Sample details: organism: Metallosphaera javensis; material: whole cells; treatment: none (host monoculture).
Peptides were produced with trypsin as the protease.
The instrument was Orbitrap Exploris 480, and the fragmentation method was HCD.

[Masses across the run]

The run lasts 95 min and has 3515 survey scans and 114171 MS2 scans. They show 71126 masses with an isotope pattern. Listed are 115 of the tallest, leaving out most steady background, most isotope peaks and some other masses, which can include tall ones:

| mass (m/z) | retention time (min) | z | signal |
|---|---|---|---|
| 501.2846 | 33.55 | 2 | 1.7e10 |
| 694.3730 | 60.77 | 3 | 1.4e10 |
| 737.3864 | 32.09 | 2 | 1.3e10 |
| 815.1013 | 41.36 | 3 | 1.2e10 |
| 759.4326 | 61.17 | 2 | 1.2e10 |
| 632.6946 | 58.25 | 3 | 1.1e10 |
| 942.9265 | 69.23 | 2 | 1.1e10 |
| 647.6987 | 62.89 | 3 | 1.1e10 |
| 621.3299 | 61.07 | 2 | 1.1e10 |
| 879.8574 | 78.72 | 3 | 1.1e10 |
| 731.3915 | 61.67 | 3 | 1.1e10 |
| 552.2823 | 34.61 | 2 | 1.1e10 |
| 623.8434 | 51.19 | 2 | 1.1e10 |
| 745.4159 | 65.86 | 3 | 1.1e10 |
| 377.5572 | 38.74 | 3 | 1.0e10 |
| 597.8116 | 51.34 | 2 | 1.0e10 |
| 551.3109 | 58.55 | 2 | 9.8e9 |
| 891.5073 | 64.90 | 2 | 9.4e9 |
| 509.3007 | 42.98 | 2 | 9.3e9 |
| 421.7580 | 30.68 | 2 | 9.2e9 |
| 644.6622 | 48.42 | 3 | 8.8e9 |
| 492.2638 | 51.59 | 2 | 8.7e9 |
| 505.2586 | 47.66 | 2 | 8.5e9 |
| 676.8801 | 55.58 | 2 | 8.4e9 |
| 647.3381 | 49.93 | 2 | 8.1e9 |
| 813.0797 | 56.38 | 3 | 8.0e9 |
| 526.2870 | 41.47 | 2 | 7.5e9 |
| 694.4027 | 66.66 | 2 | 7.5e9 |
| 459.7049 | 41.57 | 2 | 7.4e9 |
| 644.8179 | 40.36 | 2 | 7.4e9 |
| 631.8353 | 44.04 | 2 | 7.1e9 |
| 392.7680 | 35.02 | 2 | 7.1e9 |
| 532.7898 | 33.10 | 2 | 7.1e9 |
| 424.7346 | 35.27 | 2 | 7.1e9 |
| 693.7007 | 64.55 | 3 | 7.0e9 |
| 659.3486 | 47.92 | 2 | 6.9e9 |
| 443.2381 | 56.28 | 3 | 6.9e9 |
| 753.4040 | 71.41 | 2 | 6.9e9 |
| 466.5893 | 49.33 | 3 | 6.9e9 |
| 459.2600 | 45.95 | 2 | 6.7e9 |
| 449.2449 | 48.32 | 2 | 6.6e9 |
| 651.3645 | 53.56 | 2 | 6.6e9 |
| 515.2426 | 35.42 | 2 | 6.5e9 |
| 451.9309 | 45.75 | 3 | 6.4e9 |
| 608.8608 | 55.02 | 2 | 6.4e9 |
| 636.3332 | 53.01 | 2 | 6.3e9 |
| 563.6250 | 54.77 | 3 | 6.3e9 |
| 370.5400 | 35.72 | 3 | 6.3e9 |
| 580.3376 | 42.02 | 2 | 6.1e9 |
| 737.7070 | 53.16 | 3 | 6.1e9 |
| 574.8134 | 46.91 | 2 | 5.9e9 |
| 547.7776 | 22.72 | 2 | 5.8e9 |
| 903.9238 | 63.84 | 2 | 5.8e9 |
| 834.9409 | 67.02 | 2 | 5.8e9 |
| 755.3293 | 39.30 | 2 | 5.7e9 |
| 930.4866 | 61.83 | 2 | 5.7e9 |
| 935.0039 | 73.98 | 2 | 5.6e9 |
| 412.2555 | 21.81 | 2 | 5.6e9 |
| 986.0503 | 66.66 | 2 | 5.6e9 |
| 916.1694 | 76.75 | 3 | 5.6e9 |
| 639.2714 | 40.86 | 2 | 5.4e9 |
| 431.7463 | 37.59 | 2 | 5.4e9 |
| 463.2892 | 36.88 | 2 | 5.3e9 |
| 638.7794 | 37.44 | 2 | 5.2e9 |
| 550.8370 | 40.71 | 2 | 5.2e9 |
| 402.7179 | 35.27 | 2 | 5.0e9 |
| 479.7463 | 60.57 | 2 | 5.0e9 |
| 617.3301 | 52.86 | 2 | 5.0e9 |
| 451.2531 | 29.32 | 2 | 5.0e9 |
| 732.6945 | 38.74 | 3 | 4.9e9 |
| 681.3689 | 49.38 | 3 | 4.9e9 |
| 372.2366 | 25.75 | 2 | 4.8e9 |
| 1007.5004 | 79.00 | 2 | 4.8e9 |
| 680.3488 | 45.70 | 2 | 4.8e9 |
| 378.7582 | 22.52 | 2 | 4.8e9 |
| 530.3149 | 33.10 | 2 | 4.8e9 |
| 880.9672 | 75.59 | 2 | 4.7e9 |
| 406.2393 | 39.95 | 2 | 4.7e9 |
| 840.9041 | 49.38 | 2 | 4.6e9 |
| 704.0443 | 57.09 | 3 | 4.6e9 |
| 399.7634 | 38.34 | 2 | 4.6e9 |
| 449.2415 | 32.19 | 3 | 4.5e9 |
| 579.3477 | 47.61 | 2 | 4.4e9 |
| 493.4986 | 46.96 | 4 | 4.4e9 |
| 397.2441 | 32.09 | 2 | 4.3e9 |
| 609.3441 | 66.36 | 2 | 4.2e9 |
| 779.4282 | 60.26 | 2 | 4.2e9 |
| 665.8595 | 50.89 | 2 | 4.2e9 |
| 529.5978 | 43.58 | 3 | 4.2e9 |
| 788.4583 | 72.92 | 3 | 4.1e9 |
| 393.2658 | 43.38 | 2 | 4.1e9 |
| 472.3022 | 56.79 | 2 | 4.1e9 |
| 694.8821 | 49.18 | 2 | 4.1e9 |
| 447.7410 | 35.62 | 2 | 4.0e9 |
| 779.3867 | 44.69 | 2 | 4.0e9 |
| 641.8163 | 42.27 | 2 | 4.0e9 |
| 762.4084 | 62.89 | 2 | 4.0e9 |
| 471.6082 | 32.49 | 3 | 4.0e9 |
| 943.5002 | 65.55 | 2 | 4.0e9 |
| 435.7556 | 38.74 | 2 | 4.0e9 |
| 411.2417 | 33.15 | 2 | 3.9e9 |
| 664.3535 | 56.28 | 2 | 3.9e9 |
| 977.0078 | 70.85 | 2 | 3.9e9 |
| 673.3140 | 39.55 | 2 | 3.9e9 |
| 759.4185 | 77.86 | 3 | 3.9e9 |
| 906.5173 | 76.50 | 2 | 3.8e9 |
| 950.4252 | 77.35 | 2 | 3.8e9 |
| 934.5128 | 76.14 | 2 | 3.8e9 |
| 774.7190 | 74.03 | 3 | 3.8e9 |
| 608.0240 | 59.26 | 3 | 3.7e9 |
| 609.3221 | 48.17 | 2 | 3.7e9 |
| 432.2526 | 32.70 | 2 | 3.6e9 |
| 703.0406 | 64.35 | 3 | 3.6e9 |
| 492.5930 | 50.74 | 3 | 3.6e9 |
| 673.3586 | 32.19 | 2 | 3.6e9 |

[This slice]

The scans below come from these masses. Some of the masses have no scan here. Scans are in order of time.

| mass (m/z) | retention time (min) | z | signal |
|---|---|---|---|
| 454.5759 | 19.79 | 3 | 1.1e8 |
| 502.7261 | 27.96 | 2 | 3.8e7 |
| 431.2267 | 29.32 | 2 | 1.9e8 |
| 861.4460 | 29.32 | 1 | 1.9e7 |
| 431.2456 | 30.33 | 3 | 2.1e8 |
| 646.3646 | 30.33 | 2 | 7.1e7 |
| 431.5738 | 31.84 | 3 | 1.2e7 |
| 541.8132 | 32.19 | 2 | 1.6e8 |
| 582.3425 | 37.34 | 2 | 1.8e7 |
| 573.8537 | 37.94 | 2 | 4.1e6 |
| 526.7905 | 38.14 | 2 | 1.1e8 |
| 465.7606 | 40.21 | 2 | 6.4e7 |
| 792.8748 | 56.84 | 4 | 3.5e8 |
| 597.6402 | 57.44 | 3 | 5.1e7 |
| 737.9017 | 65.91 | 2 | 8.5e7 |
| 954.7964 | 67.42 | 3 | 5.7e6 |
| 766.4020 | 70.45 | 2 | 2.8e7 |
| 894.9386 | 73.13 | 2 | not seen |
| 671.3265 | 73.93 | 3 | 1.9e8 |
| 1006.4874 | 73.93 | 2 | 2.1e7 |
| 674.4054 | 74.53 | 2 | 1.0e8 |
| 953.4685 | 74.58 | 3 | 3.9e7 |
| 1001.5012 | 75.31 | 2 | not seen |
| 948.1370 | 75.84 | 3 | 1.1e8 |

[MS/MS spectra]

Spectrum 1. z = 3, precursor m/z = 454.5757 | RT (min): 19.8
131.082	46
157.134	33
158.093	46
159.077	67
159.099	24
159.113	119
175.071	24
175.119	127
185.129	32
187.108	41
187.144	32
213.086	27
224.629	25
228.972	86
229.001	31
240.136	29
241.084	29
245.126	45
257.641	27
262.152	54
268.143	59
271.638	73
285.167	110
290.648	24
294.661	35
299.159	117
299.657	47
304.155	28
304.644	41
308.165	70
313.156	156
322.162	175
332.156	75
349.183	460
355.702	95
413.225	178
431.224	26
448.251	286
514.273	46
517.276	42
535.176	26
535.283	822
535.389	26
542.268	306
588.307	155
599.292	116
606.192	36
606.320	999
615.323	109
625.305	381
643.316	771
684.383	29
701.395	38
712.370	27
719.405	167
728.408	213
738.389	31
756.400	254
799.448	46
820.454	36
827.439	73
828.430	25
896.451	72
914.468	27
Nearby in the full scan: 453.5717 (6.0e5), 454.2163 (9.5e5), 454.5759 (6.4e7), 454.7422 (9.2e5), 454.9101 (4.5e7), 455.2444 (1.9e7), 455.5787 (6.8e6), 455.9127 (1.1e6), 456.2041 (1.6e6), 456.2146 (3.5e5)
Candidates: no reliable match

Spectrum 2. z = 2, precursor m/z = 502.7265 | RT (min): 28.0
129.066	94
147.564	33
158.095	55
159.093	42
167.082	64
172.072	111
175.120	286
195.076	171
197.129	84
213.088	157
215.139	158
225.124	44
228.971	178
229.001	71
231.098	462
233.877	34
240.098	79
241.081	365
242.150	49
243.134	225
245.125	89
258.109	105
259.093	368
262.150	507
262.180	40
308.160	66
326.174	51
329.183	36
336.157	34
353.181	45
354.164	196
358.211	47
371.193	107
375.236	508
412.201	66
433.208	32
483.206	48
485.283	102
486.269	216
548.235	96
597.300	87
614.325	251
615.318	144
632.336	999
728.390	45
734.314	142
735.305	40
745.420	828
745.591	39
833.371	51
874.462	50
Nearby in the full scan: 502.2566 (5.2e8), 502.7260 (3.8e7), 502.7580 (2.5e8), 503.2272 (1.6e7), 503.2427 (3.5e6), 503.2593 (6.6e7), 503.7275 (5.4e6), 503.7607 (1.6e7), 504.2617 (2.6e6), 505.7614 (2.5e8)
Candidates:
1. GNVWDEER (confidence 0.80)
Fragment ions:
175.120  y(1)
433.208  y(3)
548.235  y(4)
734.314  y(5)
833.371  y(6)
172.072  b(2)
158.095  y(1)-NH3
159.093  Imm-W
Probable second peptide in the scan: EELEQLSR/2 at m/z 502.26, with b(2) 259.093, y(2) 262.150, y(3) 375.236, y(5) 632.336, y(6) 745.420, y(7) 874.462

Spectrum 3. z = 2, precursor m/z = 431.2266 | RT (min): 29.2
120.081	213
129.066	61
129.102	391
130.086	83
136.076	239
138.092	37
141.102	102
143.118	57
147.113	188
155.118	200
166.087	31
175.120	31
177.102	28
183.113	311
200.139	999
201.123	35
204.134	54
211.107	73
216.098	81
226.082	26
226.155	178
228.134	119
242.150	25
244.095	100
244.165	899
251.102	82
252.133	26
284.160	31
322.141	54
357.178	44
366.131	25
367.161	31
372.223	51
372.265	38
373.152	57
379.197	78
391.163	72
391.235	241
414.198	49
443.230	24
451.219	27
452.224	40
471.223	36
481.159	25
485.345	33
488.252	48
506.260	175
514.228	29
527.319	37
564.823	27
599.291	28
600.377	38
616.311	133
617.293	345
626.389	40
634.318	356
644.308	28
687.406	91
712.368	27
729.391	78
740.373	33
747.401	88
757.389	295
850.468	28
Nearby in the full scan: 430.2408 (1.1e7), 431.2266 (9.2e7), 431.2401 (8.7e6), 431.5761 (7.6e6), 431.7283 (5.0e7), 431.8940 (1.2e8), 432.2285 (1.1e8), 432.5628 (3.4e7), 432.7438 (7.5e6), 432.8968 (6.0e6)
Candidates:
1. NLQDFPK (confidence 0.99)
Fragment ions:
147.113  y(1)
244.165  y(2)
391.235  y(3)
506.260  y(4)
634.318  y(5)
747.401  y(6)
228.134  b(2)
471.223  b(4)
129.102  y(1)-H2O
130.086  y(1)-NH3
226.155  y(2)-H2O
488.252  y(4)-H2O
616.311  y(5)-H2O
617.293  y(5)-NH3
729.391  y(6)-H2O
211.107  b(2)-NH3
200.139  a(2)
242.150  internal LQ
357.178  internal LQD
391.163  internal QDF
120.081  Imm-F

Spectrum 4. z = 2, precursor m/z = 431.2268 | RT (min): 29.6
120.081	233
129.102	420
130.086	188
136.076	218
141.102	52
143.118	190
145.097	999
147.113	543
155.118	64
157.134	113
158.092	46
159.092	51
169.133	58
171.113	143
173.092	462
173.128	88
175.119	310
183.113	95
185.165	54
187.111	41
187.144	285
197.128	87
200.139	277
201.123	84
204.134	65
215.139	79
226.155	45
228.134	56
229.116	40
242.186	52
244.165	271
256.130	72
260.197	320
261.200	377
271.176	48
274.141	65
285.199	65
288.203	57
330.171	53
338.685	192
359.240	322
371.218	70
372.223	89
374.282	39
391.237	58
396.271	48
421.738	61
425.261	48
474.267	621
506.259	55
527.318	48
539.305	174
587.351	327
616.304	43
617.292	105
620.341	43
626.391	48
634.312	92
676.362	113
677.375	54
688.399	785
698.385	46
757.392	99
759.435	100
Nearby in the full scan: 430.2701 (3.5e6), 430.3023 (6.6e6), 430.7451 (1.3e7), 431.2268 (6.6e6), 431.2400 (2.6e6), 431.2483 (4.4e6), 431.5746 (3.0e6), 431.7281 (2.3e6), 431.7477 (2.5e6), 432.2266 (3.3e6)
The same precursor as scan 3 and at about the same time. The peaks in common include that scan's b(2), y(1), y(2), y(3), y(4) and y(5).
Candidates:
1. NLQDFPK (confidence 0.95)
Fragment ions:
147.113  y(1)
244.165  y(2)
391.237  y(3)
506.259  y(4)
634.312  y(5)
228.134  b(2)
129.102  y(1)-H2O
130.086  y(1)-NH3
226.155  y(2)-H2O
616.304  y(5)-H2O
617.292  y(5)-NH3
200.139  a(2)
120.081  Imm-F

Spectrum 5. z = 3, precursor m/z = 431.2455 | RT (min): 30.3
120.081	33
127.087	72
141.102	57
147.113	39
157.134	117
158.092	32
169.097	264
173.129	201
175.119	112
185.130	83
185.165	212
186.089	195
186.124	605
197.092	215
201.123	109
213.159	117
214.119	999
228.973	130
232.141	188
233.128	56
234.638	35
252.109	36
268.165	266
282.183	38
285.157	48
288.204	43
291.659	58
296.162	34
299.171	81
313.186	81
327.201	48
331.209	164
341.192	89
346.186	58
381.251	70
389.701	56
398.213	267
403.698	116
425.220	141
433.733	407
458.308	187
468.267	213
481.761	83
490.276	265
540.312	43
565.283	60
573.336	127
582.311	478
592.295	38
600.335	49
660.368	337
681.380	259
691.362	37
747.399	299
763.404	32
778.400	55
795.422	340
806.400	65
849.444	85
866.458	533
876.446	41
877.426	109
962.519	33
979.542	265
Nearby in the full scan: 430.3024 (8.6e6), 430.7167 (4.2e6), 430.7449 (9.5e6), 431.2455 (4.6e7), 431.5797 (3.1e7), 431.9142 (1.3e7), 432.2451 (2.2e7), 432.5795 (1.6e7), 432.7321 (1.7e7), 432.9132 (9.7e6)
Candidates:
1. VNVLANVNHVGR (confidence 0.99)
Fragment ions:
175.119  y(1)
232.141  y(2)
331.209  y(3)
468.267  y(4)
234.638  y(4)++
582.311  y(5)
291.659  y(5)++
681.380  y(6)
341.192  y(6)++
795.422  y(7)
398.213  y(7)++
866.458  y(8)
433.733  y(8)++
979.542  y(9)
490.276  y(9)++
214.119  b(2)
313.186  b(3)
158.092  y(1)-NH3
565.283  y(5)-NH3
778.400  y(7)-NH3
389.701  y(7)-NH3++
425.220  y(8)-NH3++
962.519  y(9)-NH3
481.761  y(9)-NH3++
197.092  b(2)-NH3
296.162  b(3)-NH3
186.124  a(2)
157.134  internal LA-CO
185.130  internal LA
185.165  internal VL-CO
186.089  internal AN
213.159  internal VL
252.109  internal NH
285.157  internal ANV
299.171  internal LAN
327.201  internal NVL

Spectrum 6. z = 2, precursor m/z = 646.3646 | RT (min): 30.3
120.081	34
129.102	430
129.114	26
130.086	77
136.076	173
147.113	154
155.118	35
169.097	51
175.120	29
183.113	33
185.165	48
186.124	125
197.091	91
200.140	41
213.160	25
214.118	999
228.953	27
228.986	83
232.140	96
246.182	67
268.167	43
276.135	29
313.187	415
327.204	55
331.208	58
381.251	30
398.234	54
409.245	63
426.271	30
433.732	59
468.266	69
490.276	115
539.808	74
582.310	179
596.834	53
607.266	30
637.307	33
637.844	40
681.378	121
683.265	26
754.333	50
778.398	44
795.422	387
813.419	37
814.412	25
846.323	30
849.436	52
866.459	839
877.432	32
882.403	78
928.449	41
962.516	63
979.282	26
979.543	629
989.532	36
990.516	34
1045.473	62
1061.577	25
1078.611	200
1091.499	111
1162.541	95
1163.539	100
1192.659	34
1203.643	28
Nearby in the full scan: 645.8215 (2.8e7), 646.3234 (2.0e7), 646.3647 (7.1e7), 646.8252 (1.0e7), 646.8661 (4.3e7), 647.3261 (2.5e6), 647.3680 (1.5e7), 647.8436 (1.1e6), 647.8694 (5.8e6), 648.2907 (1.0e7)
The same neutral mass as scan 5, at another charge and at about the same time. The peaks in common include scan 5's y(4), y(5), y(6), y(7), y(8), y(8)++, y(9) and y(9)++.
Candidates:
1. VNVLANVNHVGR (confidence 0.99)
Fragment ions:
175.120  y(1)
232.140  y(2)
331.208  y(3)
468.266  y(4)
582.310  y(5)
681.378  y(6)
795.422  y(7)
866.459  y(8)
433.732  y(8)++
979.543  y(9)
490.276  y(9)++
1078.611  y(10)
539.808  y(10)++
1192.659  y(11)
596.834  y(11)++
214.118  b(2)
313.187  b(3)
426.271  b(4)
778.398  y(7)-NH3
849.436  y(8)-NH3
962.516  y(9)-NH3
1061.577  y(10)-NH3
197.091  b(2)-NH3
409.245  b(4)-NH3
186.124  a(2)
185.165  internal VL-CO
213.160  internal VL
327.204  internal NVL
129.114  Imm-R
Probable second peptide in the scan: KAYDEFQYVK/2 at m/z 645.82, with y(1) 147.113, b(2) 200.140, y(2) 246.182, y(6) 813.419, b(7) 882.403, y(8) 1091.499, y(9) 1162.541

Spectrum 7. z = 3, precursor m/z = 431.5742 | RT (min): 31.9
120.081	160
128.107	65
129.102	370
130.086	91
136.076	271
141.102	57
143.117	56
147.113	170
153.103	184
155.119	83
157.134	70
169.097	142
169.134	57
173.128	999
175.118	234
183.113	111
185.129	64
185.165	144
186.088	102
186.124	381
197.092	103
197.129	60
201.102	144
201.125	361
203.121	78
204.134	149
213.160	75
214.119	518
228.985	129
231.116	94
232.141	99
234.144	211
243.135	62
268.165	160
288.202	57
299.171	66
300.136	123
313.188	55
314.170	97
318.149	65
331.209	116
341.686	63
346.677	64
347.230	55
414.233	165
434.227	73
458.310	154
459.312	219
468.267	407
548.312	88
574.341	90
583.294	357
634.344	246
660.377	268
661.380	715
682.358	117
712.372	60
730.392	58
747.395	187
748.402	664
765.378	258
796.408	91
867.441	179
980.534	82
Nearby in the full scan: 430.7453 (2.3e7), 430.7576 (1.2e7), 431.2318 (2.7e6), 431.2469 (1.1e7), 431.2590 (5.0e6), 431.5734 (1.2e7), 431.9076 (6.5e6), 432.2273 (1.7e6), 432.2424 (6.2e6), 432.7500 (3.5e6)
Against scan 5, this peptide measures about 0.99 Da heavier. The peaks in common include scan 5's b(2), b(3), y(1), y(2), y(3) and y(4). Shifted by that mass, divided by the ion's charge: scan 5's y(5) to 583.294, y(6) to 682.358, y(6)++ to 341.686, y(7) to 796.408, y(8) to 867.441.
Candidates:
1. VNVLANVN[+0.9840]HVGR (confidence 0.99)
Fragment ions:
175.118  y(1)
232.141  y(2)
331.209  y(3)
468.267  y(4)
583.294  y(5)
682.358  y(6)
341.686  y(6)++
796.408  y(7)
867.441  y(8)
434.227  y(8)++
980.534  y(9)
214.119  b(2)
313.188  b(3)
197.092  b(2)-NH3
186.124  a(2)
299.171  internal LAN

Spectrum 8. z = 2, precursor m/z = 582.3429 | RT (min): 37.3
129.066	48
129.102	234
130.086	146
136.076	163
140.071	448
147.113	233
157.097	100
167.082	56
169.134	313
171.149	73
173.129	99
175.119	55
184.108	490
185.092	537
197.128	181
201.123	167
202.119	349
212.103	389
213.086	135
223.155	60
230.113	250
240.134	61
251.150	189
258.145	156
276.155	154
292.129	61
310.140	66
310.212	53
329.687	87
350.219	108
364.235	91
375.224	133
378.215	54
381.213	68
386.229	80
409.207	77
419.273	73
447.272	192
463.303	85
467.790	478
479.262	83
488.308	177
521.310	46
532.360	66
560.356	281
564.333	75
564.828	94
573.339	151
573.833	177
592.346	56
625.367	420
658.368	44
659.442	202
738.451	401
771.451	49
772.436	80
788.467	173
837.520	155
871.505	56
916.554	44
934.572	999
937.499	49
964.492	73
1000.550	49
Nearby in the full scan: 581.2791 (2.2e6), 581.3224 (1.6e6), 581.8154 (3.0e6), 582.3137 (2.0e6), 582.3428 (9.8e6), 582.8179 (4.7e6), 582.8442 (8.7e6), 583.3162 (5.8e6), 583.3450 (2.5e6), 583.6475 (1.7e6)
Candidates:
1. QTPVIHLVEK (confidence 0.99)
Fragment ions:
147.113  y(1)
276.155  y(2)
375.224  y(3)
488.308  y(4)
625.367  y(5)
738.451  y(6)
837.520  y(7)
934.572  y(8)
467.790  y(8)++
230.113  b(2)
129.102  y(1)-H2O
130.086  y(1)-NH3
258.145  y(2)-H2O
916.554  y(8)-H2O
212.103  b(2)-H2O
213.086  b(2)-NH3
310.140  b(3)-NH3
409.207  b(4)-NH3
521.310  b(5)-H2O
658.368  b(6)-H2O
329.687  b(6)-H2O++
771.451  b(7)-H2O
772.436  b(7)-NH3
386.229  b(7)-H2O++
871.505  b(8)-NH3
1000.550  b(9)-NH3
202.119  a(2)
573.339  parent-H2O++
573.833  parent-NH3++
169.134  internal PV-CO
197.128  internal PV
223.155  internal IH-CO
251.150  internal IH
310.212  internal PVI
350.219  internal VIH
364.235  internal IHL
447.272  internal PVIH
463.303  internal VIHL
479.262  internal HLVE
560.356  internal PVIHL

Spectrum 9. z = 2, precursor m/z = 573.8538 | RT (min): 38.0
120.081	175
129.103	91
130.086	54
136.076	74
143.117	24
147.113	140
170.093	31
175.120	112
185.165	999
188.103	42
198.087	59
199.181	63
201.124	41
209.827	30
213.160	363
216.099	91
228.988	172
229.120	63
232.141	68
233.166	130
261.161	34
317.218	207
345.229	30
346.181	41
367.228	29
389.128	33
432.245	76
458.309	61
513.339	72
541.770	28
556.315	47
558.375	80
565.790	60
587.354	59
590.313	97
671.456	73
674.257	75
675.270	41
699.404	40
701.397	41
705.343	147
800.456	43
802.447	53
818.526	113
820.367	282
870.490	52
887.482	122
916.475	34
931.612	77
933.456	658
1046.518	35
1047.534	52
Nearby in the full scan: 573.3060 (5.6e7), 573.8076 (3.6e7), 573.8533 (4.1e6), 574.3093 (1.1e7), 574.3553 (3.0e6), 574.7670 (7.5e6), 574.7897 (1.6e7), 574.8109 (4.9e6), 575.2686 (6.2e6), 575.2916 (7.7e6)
Candidates:
1. NTLFLIAAKR (confidence 0.80)
Fragment ions:
175.120  y(1)
558.375  y(5)
671.456  y(6)
818.526  y(7)
931.612  y(8)
216.099  b(2)
198.087  b(2)-H2O
188.103  a(2)
120.081  Imm-F
Probable second peptide in the scan: QSMTNELLGR/2 at m/z 574.79, with y(2) 232.141, y(4) 458.309, y(5) 587.354, y(6) 701.397, y(7) 802.447

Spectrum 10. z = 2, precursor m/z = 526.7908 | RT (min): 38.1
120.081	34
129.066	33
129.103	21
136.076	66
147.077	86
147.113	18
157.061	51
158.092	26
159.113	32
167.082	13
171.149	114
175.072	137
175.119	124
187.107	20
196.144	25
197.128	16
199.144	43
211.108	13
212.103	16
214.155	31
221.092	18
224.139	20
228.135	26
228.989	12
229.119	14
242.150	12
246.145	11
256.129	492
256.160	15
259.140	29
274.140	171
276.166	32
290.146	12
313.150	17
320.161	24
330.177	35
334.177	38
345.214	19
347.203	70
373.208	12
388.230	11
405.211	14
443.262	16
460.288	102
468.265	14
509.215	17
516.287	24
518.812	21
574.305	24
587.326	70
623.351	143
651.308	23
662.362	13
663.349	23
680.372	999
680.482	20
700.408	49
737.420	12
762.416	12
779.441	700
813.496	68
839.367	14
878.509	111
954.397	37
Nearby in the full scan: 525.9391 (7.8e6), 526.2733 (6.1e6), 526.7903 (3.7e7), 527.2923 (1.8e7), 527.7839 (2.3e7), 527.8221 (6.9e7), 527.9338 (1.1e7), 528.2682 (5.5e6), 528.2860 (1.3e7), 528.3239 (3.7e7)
Candidates:
1. SSVVGYLATR (confidence 0.99)
Fragment ions:
175.119  y(1)
276.166  y(2)
347.203  y(3)
460.288  y(4)
623.351  y(5)
680.372  y(6)
779.441  y(7)
878.509  y(8)
175.072  b(2)
274.140  b(3)
373.208  b(4)
158.092  y(1)-NH3
259.140  y(2)-NH3
330.177  y(3)-NH3
443.262  y(4)-NH3
662.362  y(6)-H2O
663.349  y(6)-NH3
762.416  y(7)-NH3
157.061  b(2)-H2O
256.129  b(3)-H2O
147.077  a(2)
246.145  a(3)
345.214  a(4)
159.113  internal SV-CO
171.149  internal VV-CO
187.107  internal SV
199.144  internal VV
221.092  internal GY
320.161  internal VGY
334.177  internal GYL
405.211  internal GYLA
136.076  Imm-Y

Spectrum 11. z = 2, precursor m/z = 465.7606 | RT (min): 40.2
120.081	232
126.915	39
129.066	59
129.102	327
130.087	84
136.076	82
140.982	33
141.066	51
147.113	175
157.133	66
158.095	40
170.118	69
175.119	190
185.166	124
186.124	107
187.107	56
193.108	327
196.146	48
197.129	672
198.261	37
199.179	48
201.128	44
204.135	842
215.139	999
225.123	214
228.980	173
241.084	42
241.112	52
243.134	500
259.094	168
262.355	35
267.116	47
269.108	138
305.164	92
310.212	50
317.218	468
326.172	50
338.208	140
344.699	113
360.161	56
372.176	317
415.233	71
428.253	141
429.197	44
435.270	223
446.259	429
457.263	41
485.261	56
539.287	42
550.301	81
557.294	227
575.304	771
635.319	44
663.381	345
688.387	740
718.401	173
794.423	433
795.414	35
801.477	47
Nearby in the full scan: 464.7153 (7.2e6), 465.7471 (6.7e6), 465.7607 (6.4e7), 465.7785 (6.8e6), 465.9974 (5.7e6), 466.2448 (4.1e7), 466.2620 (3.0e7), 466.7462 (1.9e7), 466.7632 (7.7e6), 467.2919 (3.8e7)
Candidates:
1. ELLEEIGK (confidence 0.98)
Fragment ions:
147.113  y(1)
204.135  y(2)
317.218  y(3)
446.259  y(4)
575.304  y(5)
688.387  y(6)
344.699  y(6)++
801.477  y(7)
243.134  b(2)
485.261  b(4)
129.102  y(1)-H2O
130.087  y(1)-NH3
186.124  y(2)-H2O
187.107  y(2)-NH3
428.253  y(4)-H2O
557.294  y(5)-H2O
225.123  b(2)-H2O
338.208  b(3)-H2O
215.139  a(2)
457.263  a(4)
241.084  internal EE-H2O
259.094  internal EE
372.176  internal LEE
429.197  internal EEIG

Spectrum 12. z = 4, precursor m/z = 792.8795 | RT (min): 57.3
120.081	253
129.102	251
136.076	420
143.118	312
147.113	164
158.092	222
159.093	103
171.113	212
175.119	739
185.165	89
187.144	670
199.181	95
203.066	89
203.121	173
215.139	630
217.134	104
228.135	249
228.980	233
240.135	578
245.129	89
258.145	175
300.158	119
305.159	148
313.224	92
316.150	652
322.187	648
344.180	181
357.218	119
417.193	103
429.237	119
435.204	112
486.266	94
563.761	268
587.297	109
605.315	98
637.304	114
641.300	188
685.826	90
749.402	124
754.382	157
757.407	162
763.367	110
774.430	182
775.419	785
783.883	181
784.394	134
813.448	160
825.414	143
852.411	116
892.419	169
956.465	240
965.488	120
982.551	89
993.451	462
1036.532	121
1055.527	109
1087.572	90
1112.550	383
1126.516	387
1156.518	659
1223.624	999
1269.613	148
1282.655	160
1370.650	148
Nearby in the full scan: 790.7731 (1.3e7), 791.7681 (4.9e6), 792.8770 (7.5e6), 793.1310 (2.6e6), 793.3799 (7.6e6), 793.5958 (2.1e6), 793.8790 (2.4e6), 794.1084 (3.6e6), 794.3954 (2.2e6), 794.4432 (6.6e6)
Candidates:
1. GSLVYDVDGKEYIDM[+15.9949]NAGIGVMALGHGNEK (confidence 0.90)
Fragment ions:
147.113  y(1)
641.300  y(6)
754.382  y(7)
825.414  y(8)
956.465  y(9)
1055.527  y(10)
1112.550  y(11)
1282.655  y(13)
258.145  b(3)
357.218  b(4)
129.102  y(1)-H2O
240.135  b(3)-H2O
136.076  Imm-Y

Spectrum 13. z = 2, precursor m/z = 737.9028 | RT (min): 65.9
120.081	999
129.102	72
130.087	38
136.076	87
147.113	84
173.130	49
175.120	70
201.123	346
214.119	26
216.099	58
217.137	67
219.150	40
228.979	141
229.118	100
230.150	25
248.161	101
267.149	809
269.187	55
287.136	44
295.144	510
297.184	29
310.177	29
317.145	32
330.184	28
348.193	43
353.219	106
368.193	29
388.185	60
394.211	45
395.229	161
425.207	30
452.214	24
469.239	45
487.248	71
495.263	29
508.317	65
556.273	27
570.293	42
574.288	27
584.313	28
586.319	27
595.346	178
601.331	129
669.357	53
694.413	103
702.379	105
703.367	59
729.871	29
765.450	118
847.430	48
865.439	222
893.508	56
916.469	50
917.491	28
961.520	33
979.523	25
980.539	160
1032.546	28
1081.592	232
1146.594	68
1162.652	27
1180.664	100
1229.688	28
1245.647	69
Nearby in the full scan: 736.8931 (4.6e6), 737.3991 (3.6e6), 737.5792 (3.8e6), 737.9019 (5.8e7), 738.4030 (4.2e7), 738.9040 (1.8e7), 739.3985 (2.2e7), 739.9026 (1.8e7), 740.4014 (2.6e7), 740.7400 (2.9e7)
Candidates:
1. FFVTSQAVSIFTK (confidence 0.99)
Fragment ions:
147.113  y(1)
248.161  y(2)
395.229  y(3)
508.317  y(4)
595.346  y(5)
694.413  y(6)
765.450  y(7)
893.508  y(8)
980.539  y(9)
1081.592  y(10)
1180.664  y(11)
295.144  b(2)
394.211  b(3)
495.263  b(4)
129.102  y(1)-H2O
130.087  y(1)-NH3
230.150  y(2)-H2O
1162.652  y(11)-H2O
267.149  a(2)
173.130  internal VT-CO
201.123  internal VT
216.099  internal SQ
287.136  internal SQA
317.145  internal TSQ
330.184  internal FVT-H2O
348.193  internal FVT
388.185  internal TSQA
120.081  Imm-F

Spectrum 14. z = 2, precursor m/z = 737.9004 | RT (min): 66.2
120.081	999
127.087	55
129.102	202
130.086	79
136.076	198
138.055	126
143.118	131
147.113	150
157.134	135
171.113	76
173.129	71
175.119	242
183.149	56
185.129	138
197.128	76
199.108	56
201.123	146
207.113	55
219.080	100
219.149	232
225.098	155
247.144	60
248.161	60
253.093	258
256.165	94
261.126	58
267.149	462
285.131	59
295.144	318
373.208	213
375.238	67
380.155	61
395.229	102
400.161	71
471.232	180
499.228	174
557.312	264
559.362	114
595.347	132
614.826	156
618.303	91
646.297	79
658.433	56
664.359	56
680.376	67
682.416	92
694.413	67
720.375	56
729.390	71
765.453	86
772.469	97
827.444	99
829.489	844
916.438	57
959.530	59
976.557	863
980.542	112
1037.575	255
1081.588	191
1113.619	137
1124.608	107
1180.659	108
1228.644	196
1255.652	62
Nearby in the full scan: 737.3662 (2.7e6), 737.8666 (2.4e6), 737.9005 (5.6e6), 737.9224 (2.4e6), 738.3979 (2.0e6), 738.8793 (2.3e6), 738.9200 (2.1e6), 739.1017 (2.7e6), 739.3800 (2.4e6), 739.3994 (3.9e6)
The same precursor as scan 13 and at about the same time. The peaks in common include scan 13's y(2), y(3), y(5), y(6), y(7), y(9), y(10) and y(11).
Candidates:
1. FFVTSQAVSIFTK (confidence 0.99)
Fragment ions:
147.113  y(1)
248.161  y(2)
395.229  y(3)
595.347  y(5)
694.413  y(6)
765.453  y(7)
980.542  y(9)
1081.588  y(10)
1180.659  y(11)
295.144  b(2)
129.102  y(1)-H2O
130.086  y(1)-NH3
267.149  a(2)
729.390  parent-NH3++
120.081  Imm-F

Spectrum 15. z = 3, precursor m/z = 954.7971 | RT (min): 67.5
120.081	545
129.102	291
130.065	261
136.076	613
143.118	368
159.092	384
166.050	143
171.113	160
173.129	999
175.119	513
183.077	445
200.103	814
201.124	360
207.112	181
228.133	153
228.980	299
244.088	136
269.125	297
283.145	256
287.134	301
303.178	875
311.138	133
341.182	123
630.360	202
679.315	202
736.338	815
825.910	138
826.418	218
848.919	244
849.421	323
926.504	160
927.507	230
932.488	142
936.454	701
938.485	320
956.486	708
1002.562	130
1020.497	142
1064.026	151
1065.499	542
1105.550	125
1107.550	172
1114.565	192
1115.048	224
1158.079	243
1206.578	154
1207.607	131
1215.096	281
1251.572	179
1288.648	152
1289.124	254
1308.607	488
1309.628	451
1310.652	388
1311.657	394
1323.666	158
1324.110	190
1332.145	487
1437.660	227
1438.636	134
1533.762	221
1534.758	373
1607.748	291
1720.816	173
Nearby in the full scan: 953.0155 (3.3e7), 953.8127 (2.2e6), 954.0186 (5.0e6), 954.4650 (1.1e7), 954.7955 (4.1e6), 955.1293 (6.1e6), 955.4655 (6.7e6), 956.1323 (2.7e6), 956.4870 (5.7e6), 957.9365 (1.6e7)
Candidates:
1. YFDQVAVLNYNPETVSTDWDVTRK selected as M+2 (confidence 0.45)
2. YFDQVAVLN[+0.9840]YNPETVSTDWDVTRK selected as M+1 (confidence 0.05)
The 1 Da shift has two readings: isotope or deamidation.
Fragment ions (top candidate):
1020.497  y(8)
1107.550  y(9)
1533.762  y(13)
311.138  b(2)
129.102  y(1)-H2O
1309.628  b(11)-H2O
283.145  a(2)
120.081  Imm-F
136.076  Imm-Y
159.092  Imm-W
1534.758  y(13) isotope

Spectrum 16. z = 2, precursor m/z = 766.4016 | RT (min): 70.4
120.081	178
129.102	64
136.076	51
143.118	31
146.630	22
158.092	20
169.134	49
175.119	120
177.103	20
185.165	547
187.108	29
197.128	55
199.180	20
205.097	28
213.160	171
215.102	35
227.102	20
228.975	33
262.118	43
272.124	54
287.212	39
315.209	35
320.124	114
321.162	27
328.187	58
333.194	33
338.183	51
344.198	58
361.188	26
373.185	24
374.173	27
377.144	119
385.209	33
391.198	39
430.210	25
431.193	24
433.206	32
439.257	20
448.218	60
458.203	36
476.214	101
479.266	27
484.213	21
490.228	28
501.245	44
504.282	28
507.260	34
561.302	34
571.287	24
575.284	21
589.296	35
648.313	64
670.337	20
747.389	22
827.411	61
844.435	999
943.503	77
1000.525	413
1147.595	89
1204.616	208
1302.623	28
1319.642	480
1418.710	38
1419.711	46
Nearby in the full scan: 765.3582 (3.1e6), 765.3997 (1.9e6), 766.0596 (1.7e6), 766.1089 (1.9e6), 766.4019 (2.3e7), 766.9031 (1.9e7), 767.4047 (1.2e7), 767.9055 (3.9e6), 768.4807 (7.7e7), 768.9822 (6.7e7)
Candidates:
1. IVDGFGVPVFYYR (confidence 0.99)
Fragment ions:
175.119  y(1)
338.183  y(2)
501.245  y(3)
648.313  y(4)
747.389  y(5)
844.435  y(6)
943.503  y(7)
1000.525  y(8)
1147.595  y(9)
1204.616  y(10)
1319.642  y(11)
1418.710  y(12)
213.160  b(2)
328.187  b(3)
385.209  b(4)
589.296  b(6)
158.092  y(1)-NH3
827.411  y(6)-NH3
1302.623  y(11)-NH3
571.287  b(6)-H2O
185.165  a(2)
561.302  a(6)
169.134  internal VP-CO
177.103  internal GF-CO
187.108  internal VD-CO
197.128  internal VP
205.097  internal GF
215.102  internal VD
262.118  internal GFG
272.124  internal VDG
320.124  internal DGF
344.198  internal PVF
361.188  internal GFGV
377.144  internal DGFG
507.260  internal PVFY
120.081  Imm-F
136.076  Imm-Y
1419.711  y(12) isotope

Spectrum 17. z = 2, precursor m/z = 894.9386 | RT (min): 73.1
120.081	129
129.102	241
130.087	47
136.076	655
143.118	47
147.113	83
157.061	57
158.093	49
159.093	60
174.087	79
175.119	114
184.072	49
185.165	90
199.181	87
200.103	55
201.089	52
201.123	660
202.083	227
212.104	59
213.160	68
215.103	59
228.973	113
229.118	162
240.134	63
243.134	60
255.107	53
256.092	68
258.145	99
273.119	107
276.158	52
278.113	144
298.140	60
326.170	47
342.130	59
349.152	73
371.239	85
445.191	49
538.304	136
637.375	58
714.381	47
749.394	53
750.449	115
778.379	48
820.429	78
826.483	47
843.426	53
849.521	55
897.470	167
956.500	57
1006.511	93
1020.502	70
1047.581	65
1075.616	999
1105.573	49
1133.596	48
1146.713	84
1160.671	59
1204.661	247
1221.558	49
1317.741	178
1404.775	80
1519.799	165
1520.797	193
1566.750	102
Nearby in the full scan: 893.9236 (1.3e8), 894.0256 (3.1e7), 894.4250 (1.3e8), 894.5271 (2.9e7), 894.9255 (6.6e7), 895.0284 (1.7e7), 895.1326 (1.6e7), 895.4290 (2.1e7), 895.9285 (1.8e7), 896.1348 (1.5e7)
Candidates: not identified

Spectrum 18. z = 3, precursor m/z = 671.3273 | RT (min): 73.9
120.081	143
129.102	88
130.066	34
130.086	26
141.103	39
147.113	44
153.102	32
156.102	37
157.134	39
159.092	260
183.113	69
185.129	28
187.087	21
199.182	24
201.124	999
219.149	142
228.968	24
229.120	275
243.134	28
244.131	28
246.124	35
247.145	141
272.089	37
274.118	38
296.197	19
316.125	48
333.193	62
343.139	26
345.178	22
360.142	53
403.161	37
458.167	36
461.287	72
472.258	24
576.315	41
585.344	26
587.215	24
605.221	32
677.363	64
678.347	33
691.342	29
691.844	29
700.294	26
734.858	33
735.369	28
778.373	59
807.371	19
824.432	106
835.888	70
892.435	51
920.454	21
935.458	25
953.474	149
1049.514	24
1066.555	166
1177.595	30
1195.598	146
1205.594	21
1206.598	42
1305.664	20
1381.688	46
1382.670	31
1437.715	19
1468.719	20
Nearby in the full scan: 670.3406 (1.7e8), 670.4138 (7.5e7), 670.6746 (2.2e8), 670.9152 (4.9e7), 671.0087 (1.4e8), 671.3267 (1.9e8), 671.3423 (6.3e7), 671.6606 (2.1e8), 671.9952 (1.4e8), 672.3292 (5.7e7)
Candidates:
1. DLIDSSWELEFTDKWK (confidence 0.99)
Fragment ions:
147.113  y(1)
333.193  y(2)
461.287  y(3)
576.315  y(4)
677.363  y(5)
824.432  y(6)
953.474  y(7)
1066.555  y(8)
1195.598  y(9)
1381.688  y(10)
691.342  y(10)++
1468.719  y(11)
734.858  y(11)++
778.373  y(12)++
835.888  y(13)++
892.435  y(14)++
229.120  b(2)
129.102  y(1)-H2O
130.086  y(1)-NH3
935.458  y(7)-H2O
1177.595  y(9)-H2O
201.124  a(2)
243.134  internal EL
244.131  internal DK
246.124  internal SW-CO
274.118  internal SW
345.178  internal TDK
403.161  internal SWE
120.081  Imm-F
159.092  Imm-W
691.844  y(10)++ isotope

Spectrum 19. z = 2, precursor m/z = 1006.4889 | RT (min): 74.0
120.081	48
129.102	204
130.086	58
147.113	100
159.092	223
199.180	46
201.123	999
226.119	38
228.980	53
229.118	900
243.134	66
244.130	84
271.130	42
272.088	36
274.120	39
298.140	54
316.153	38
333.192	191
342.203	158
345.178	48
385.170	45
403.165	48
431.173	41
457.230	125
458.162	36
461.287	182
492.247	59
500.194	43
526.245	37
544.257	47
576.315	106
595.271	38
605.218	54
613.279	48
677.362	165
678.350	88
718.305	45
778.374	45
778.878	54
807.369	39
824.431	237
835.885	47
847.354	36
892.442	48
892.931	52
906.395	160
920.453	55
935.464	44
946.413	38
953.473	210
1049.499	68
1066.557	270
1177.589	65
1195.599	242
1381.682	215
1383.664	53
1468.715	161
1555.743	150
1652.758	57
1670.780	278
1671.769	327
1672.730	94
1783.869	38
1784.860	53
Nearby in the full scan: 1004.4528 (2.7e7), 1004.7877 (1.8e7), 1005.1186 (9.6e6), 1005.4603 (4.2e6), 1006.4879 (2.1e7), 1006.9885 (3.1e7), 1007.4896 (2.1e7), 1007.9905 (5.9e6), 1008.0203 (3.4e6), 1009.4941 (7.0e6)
Same neutral mass as scan 18, at another charge and at about the same time. Shared peaks include scan 18's y(6), y(7), y(8), y(9), y(10), y(11), y(12)++ and y(13)++.
Candidates:
1. DLIDSSWELEFTDKWK (confidence 0.99)
Fragment ions:
147.113  y(1)
333.192  y(2)
461.287  y(3)
576.315  y(4)
677.362  y(5)
824.431  y(6)
953.473  y(7)
1066.557  y(8)
1195.599  y(9)
1381.682  y(10)
1468.715  y(11)
1555.743  y(12)
778.374  y(12)++
1670.780  y(13)
835.885  y(13)++
1783.869  y(14)
229.118  b(2)
342.203  b(3)
457.230  b(4)
544.257  b(5)
946.413  b(8)
129.102  y(1)-H2O
130.086  y(1)-NH3
935.464  y(7)-H2O
1177.589  y(9)-H2O
1652.758  y(13)-H2O
613.279  b(6)-H2O
201.123  a(2)
243.134  internal EL
244.130  internal DK
274.120  internal SW
298.140  internal IDS-H2O
316.153  internal IDS
345.178  internal TDK
403.165  internal SWE
492.247  internal FTDK
120.081  Imm-F
159.092  Imm-W
778.878  y(12)++ isotope
1784.860  y(14) isotope

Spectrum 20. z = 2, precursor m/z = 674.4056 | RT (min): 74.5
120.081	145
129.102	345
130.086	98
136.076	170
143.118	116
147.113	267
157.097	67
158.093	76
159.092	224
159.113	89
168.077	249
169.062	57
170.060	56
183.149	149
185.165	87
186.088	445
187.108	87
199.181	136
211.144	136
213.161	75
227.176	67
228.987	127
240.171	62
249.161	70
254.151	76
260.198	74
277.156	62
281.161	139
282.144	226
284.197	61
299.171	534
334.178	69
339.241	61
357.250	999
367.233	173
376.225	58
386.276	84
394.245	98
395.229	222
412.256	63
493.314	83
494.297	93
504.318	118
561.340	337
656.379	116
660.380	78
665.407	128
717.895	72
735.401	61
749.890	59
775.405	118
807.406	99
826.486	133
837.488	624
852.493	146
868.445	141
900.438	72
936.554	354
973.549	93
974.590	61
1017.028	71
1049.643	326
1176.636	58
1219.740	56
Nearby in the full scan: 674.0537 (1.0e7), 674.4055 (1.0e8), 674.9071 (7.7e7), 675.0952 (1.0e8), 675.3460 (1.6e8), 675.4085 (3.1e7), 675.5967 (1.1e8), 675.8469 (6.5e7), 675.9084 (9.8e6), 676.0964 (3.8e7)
Candidates:
1. QGILVYIGFPLK (confidence 0.99)
Fragment ions:
147.113  y(1)
260.198  y(2)
357.250  y(3)
504.318  y(4)
561.340  y(5)
837.488  y(7)
936.554  y(8)
1049.643  y(9)
1219.740  y(11)
186.088  b(2)
299.171  b(3)
412.256  b(4)
129.102  y(1)-H2O
130.086  y(1)-NH3
339.241  y(3)-H2O
168.077  b(2)-H2O
169.062  b(2)-NH3
281.161  b(3)-H2O
282.144  b(3)-NH3
394.245  b(4)-H2O
395.229  b(4)-NH3
493.314  b(5)-H2O
494.297  b(5)-NH3
656.379  b(6)-H2O
826.486  b(8)-H2O
973.549  b(9)-H2O
158.093  a(2)
665.407  parent-H2O++
183.149  internal PL-CO
185.165  internal LV-CO
199.181  internal IL-CO
211.144  internal PL
213.161  internal LV
227.176  internal IL
249.161  internal YI-CO
277.156  internal YI
284.197  internal GIL
334.178  internal YIG
376.225  internal LVY
120.081  Imm-F
136.076  Imm-Y

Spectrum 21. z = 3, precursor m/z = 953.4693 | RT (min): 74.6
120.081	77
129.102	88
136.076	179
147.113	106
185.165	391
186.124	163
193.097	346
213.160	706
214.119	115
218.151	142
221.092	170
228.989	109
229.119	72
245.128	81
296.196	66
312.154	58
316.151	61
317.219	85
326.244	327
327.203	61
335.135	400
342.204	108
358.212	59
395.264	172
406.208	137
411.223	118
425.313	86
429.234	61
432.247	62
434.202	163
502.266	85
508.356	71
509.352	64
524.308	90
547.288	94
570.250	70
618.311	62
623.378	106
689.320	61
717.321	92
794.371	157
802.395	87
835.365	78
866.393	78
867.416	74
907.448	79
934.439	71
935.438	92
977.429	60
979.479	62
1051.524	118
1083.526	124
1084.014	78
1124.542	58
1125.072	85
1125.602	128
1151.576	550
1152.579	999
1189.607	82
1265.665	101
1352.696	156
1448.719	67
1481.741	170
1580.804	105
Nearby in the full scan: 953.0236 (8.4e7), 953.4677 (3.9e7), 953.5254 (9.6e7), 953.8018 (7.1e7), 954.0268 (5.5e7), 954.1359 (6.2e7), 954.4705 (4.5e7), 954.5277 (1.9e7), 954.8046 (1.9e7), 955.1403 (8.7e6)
Candidates:
1. GYNVLFPMGFHFTGTPIITM[+15.9949]ADDVAK (confidence 0.99)
Fragment ions:
147.113  y(1)
218.151  y(2)
317.219  y(3)
432.247  y(4)
618.311  y(6)
866.393  y(8)
1189.607  y(11)
1448.719  y(14)
221.092  b(2)
335.135  b(3)
434.202  b(4)
547.288  b(5)
979.479  b(9)
129.102  y(1)-H2O
802.395  y(8)-CH4SO
193.097  a(2)
406.208  a(4)
327.203  internal NVL
358.212  internal LFP
570.250  internal PMGFH
717.321  internal PMGFHF
120.081  Imm-F
136.076  Imm-Y
Probable second peptide in the scan: LVIVESLPFISC[+57.0215]TEVAK/2 at m/z 953.02, with b(2) 213.160, b(3) 326.244, b(4) 425.313, y(7) 794.371, y(10) 1151.576

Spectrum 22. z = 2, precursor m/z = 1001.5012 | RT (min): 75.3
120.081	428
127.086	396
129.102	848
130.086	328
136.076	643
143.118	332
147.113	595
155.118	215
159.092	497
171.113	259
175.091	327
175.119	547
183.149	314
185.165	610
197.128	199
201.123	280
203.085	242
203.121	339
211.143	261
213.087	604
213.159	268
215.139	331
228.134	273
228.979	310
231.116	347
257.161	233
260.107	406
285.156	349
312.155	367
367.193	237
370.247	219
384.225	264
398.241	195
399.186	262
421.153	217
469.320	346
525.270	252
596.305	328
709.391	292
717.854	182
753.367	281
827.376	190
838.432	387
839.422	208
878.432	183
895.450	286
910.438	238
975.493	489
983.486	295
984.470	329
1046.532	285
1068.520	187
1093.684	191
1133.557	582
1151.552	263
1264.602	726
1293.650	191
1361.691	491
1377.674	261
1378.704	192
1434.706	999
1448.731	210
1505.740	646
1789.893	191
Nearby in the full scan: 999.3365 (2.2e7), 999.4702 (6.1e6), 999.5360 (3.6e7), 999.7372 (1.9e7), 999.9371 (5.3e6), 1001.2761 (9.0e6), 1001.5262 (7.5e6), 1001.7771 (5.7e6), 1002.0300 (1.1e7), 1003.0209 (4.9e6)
Candidates:
1. EIPDVSPLFSGQGAYFFK (confidence 0.60)
Fragment ions:
147.113  y(1)
1151.552  y(10)
1361.691  y(12)
1448.731  y(13)
129.102  y(1)-H2O
130.086  y(1)-NH3
1133.557  y(10)-H2O
215.139  a(2)
120.081  Imm-F
136.076  Imm-Y

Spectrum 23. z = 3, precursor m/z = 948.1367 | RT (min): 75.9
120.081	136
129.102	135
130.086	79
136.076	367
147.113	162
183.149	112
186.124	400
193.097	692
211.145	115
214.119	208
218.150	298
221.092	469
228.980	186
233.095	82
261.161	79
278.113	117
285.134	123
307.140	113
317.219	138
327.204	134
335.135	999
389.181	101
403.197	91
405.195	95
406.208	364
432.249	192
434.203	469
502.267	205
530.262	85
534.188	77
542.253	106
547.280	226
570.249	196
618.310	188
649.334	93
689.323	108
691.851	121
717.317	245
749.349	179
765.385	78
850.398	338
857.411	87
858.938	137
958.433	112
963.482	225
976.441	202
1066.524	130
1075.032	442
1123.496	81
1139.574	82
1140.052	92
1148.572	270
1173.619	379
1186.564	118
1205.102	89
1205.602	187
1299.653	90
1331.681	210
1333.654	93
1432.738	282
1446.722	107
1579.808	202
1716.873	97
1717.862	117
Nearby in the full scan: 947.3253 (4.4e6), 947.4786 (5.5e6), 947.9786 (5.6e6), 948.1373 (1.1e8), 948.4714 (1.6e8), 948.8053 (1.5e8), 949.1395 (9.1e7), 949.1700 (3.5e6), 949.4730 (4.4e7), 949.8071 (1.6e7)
Relative to scan 21, this peptide measures about 16.00 Da lighter. Shared peaks include scan 21's b(2), b(3), b(4), y(1), y(2), y(3), y(4) and y(6). Shifted by that mass: scan 21's y(8) to 850.398, y(11) to 1173.619, y(14) to 1432.738.
Candidates:
1. GYNVLFPMGFHFTGTPIITMADDVAK (confidence 0.99)
Fragment ions:
147.113  y(1)
218.150  y(2)
317.219  y(3)
432.249  y(4)
618.310  y(6)
749.349  y(7)
850.398  y(8)
963.482  y(9)
1173.619  y(11)
1331.681  y(13)
1432.738  y(14)
1579.808  y(15)
1716.873  y(16)
858.938  y(16)++
1075.032  y(20)++
1205.102  y(22)++
221.092  b(2)
335.135  b(3)
434.203  b(4)
1148.572  b(21)++
129.102  y(1)-H2O
130.086  y(1)-NH3
1066.524  y(20)-NH3++
530.262  b(5)-NH3
1139.574  b(21)-H2O++
1140.052  b(21)-NH3++
193.097  a(2)
307.140  a(3)
406.208  a(4)
183.149  internal PI-CO
186.124  internal NV-CO
211.145  internal PI
214.119  internal NV
233.095  internal TM
261.161  internal LF
278.113  internal YN
285.134  internal FH
327.204  internal NVL
570.249  internal PMGFH
717.317  internal PMGFHF
120.081  Imm-F
136.076  Imm-Y
1205.602  y(22)++ isotope
1717.862  y(16) isotope

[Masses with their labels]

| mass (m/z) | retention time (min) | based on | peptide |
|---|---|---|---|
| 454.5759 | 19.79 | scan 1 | unknown |
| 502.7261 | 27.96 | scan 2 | GNVWDEER (uncertain) |
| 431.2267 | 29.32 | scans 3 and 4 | NLQDFPK |
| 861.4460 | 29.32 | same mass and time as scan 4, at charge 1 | NLQDFPK |
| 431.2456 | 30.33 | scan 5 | VNVLANVNHVGR |
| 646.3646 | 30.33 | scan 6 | VNVLANVNHVGR |
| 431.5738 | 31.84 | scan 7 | VNVLANVN[+0.9840]HVGR |
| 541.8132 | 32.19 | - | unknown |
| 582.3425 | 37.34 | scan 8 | QTPVIHLVEK |
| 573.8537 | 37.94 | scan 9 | NTLFLIAAKR (uncertain) |
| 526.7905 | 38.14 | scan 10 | SSVVGYLATR |
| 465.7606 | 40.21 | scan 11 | ELLEEIGK |
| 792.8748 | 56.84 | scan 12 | GSLVYDVDGKEYIDM[+15.9949]NAGIGVMALGHGNEK |
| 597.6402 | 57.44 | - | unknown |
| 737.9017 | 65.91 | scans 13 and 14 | FFVTSQAVSIFTK |
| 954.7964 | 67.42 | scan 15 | YFDQVAVLNYNPETVSTDWDVTRK selected as M+2 (only a guess) |
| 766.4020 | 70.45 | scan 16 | IVDGFGVPVFYYR |
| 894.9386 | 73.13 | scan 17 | unknown |
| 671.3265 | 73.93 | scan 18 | DLIDSSWELEFTDKWK |
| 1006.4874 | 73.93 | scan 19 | DLIDSSWELEFTDKWK |
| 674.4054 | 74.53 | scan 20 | QGILVYIGFPLK |
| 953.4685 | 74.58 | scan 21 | GYNVLFPMGFHFTGTPIITM[+15.9949]ADDVAK |
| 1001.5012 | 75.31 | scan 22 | EIPDVSPLFSGQGAYFFK (uncertain) |
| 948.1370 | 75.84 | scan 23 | GYNVLFPMGFHFTGTPIITMADDVAK |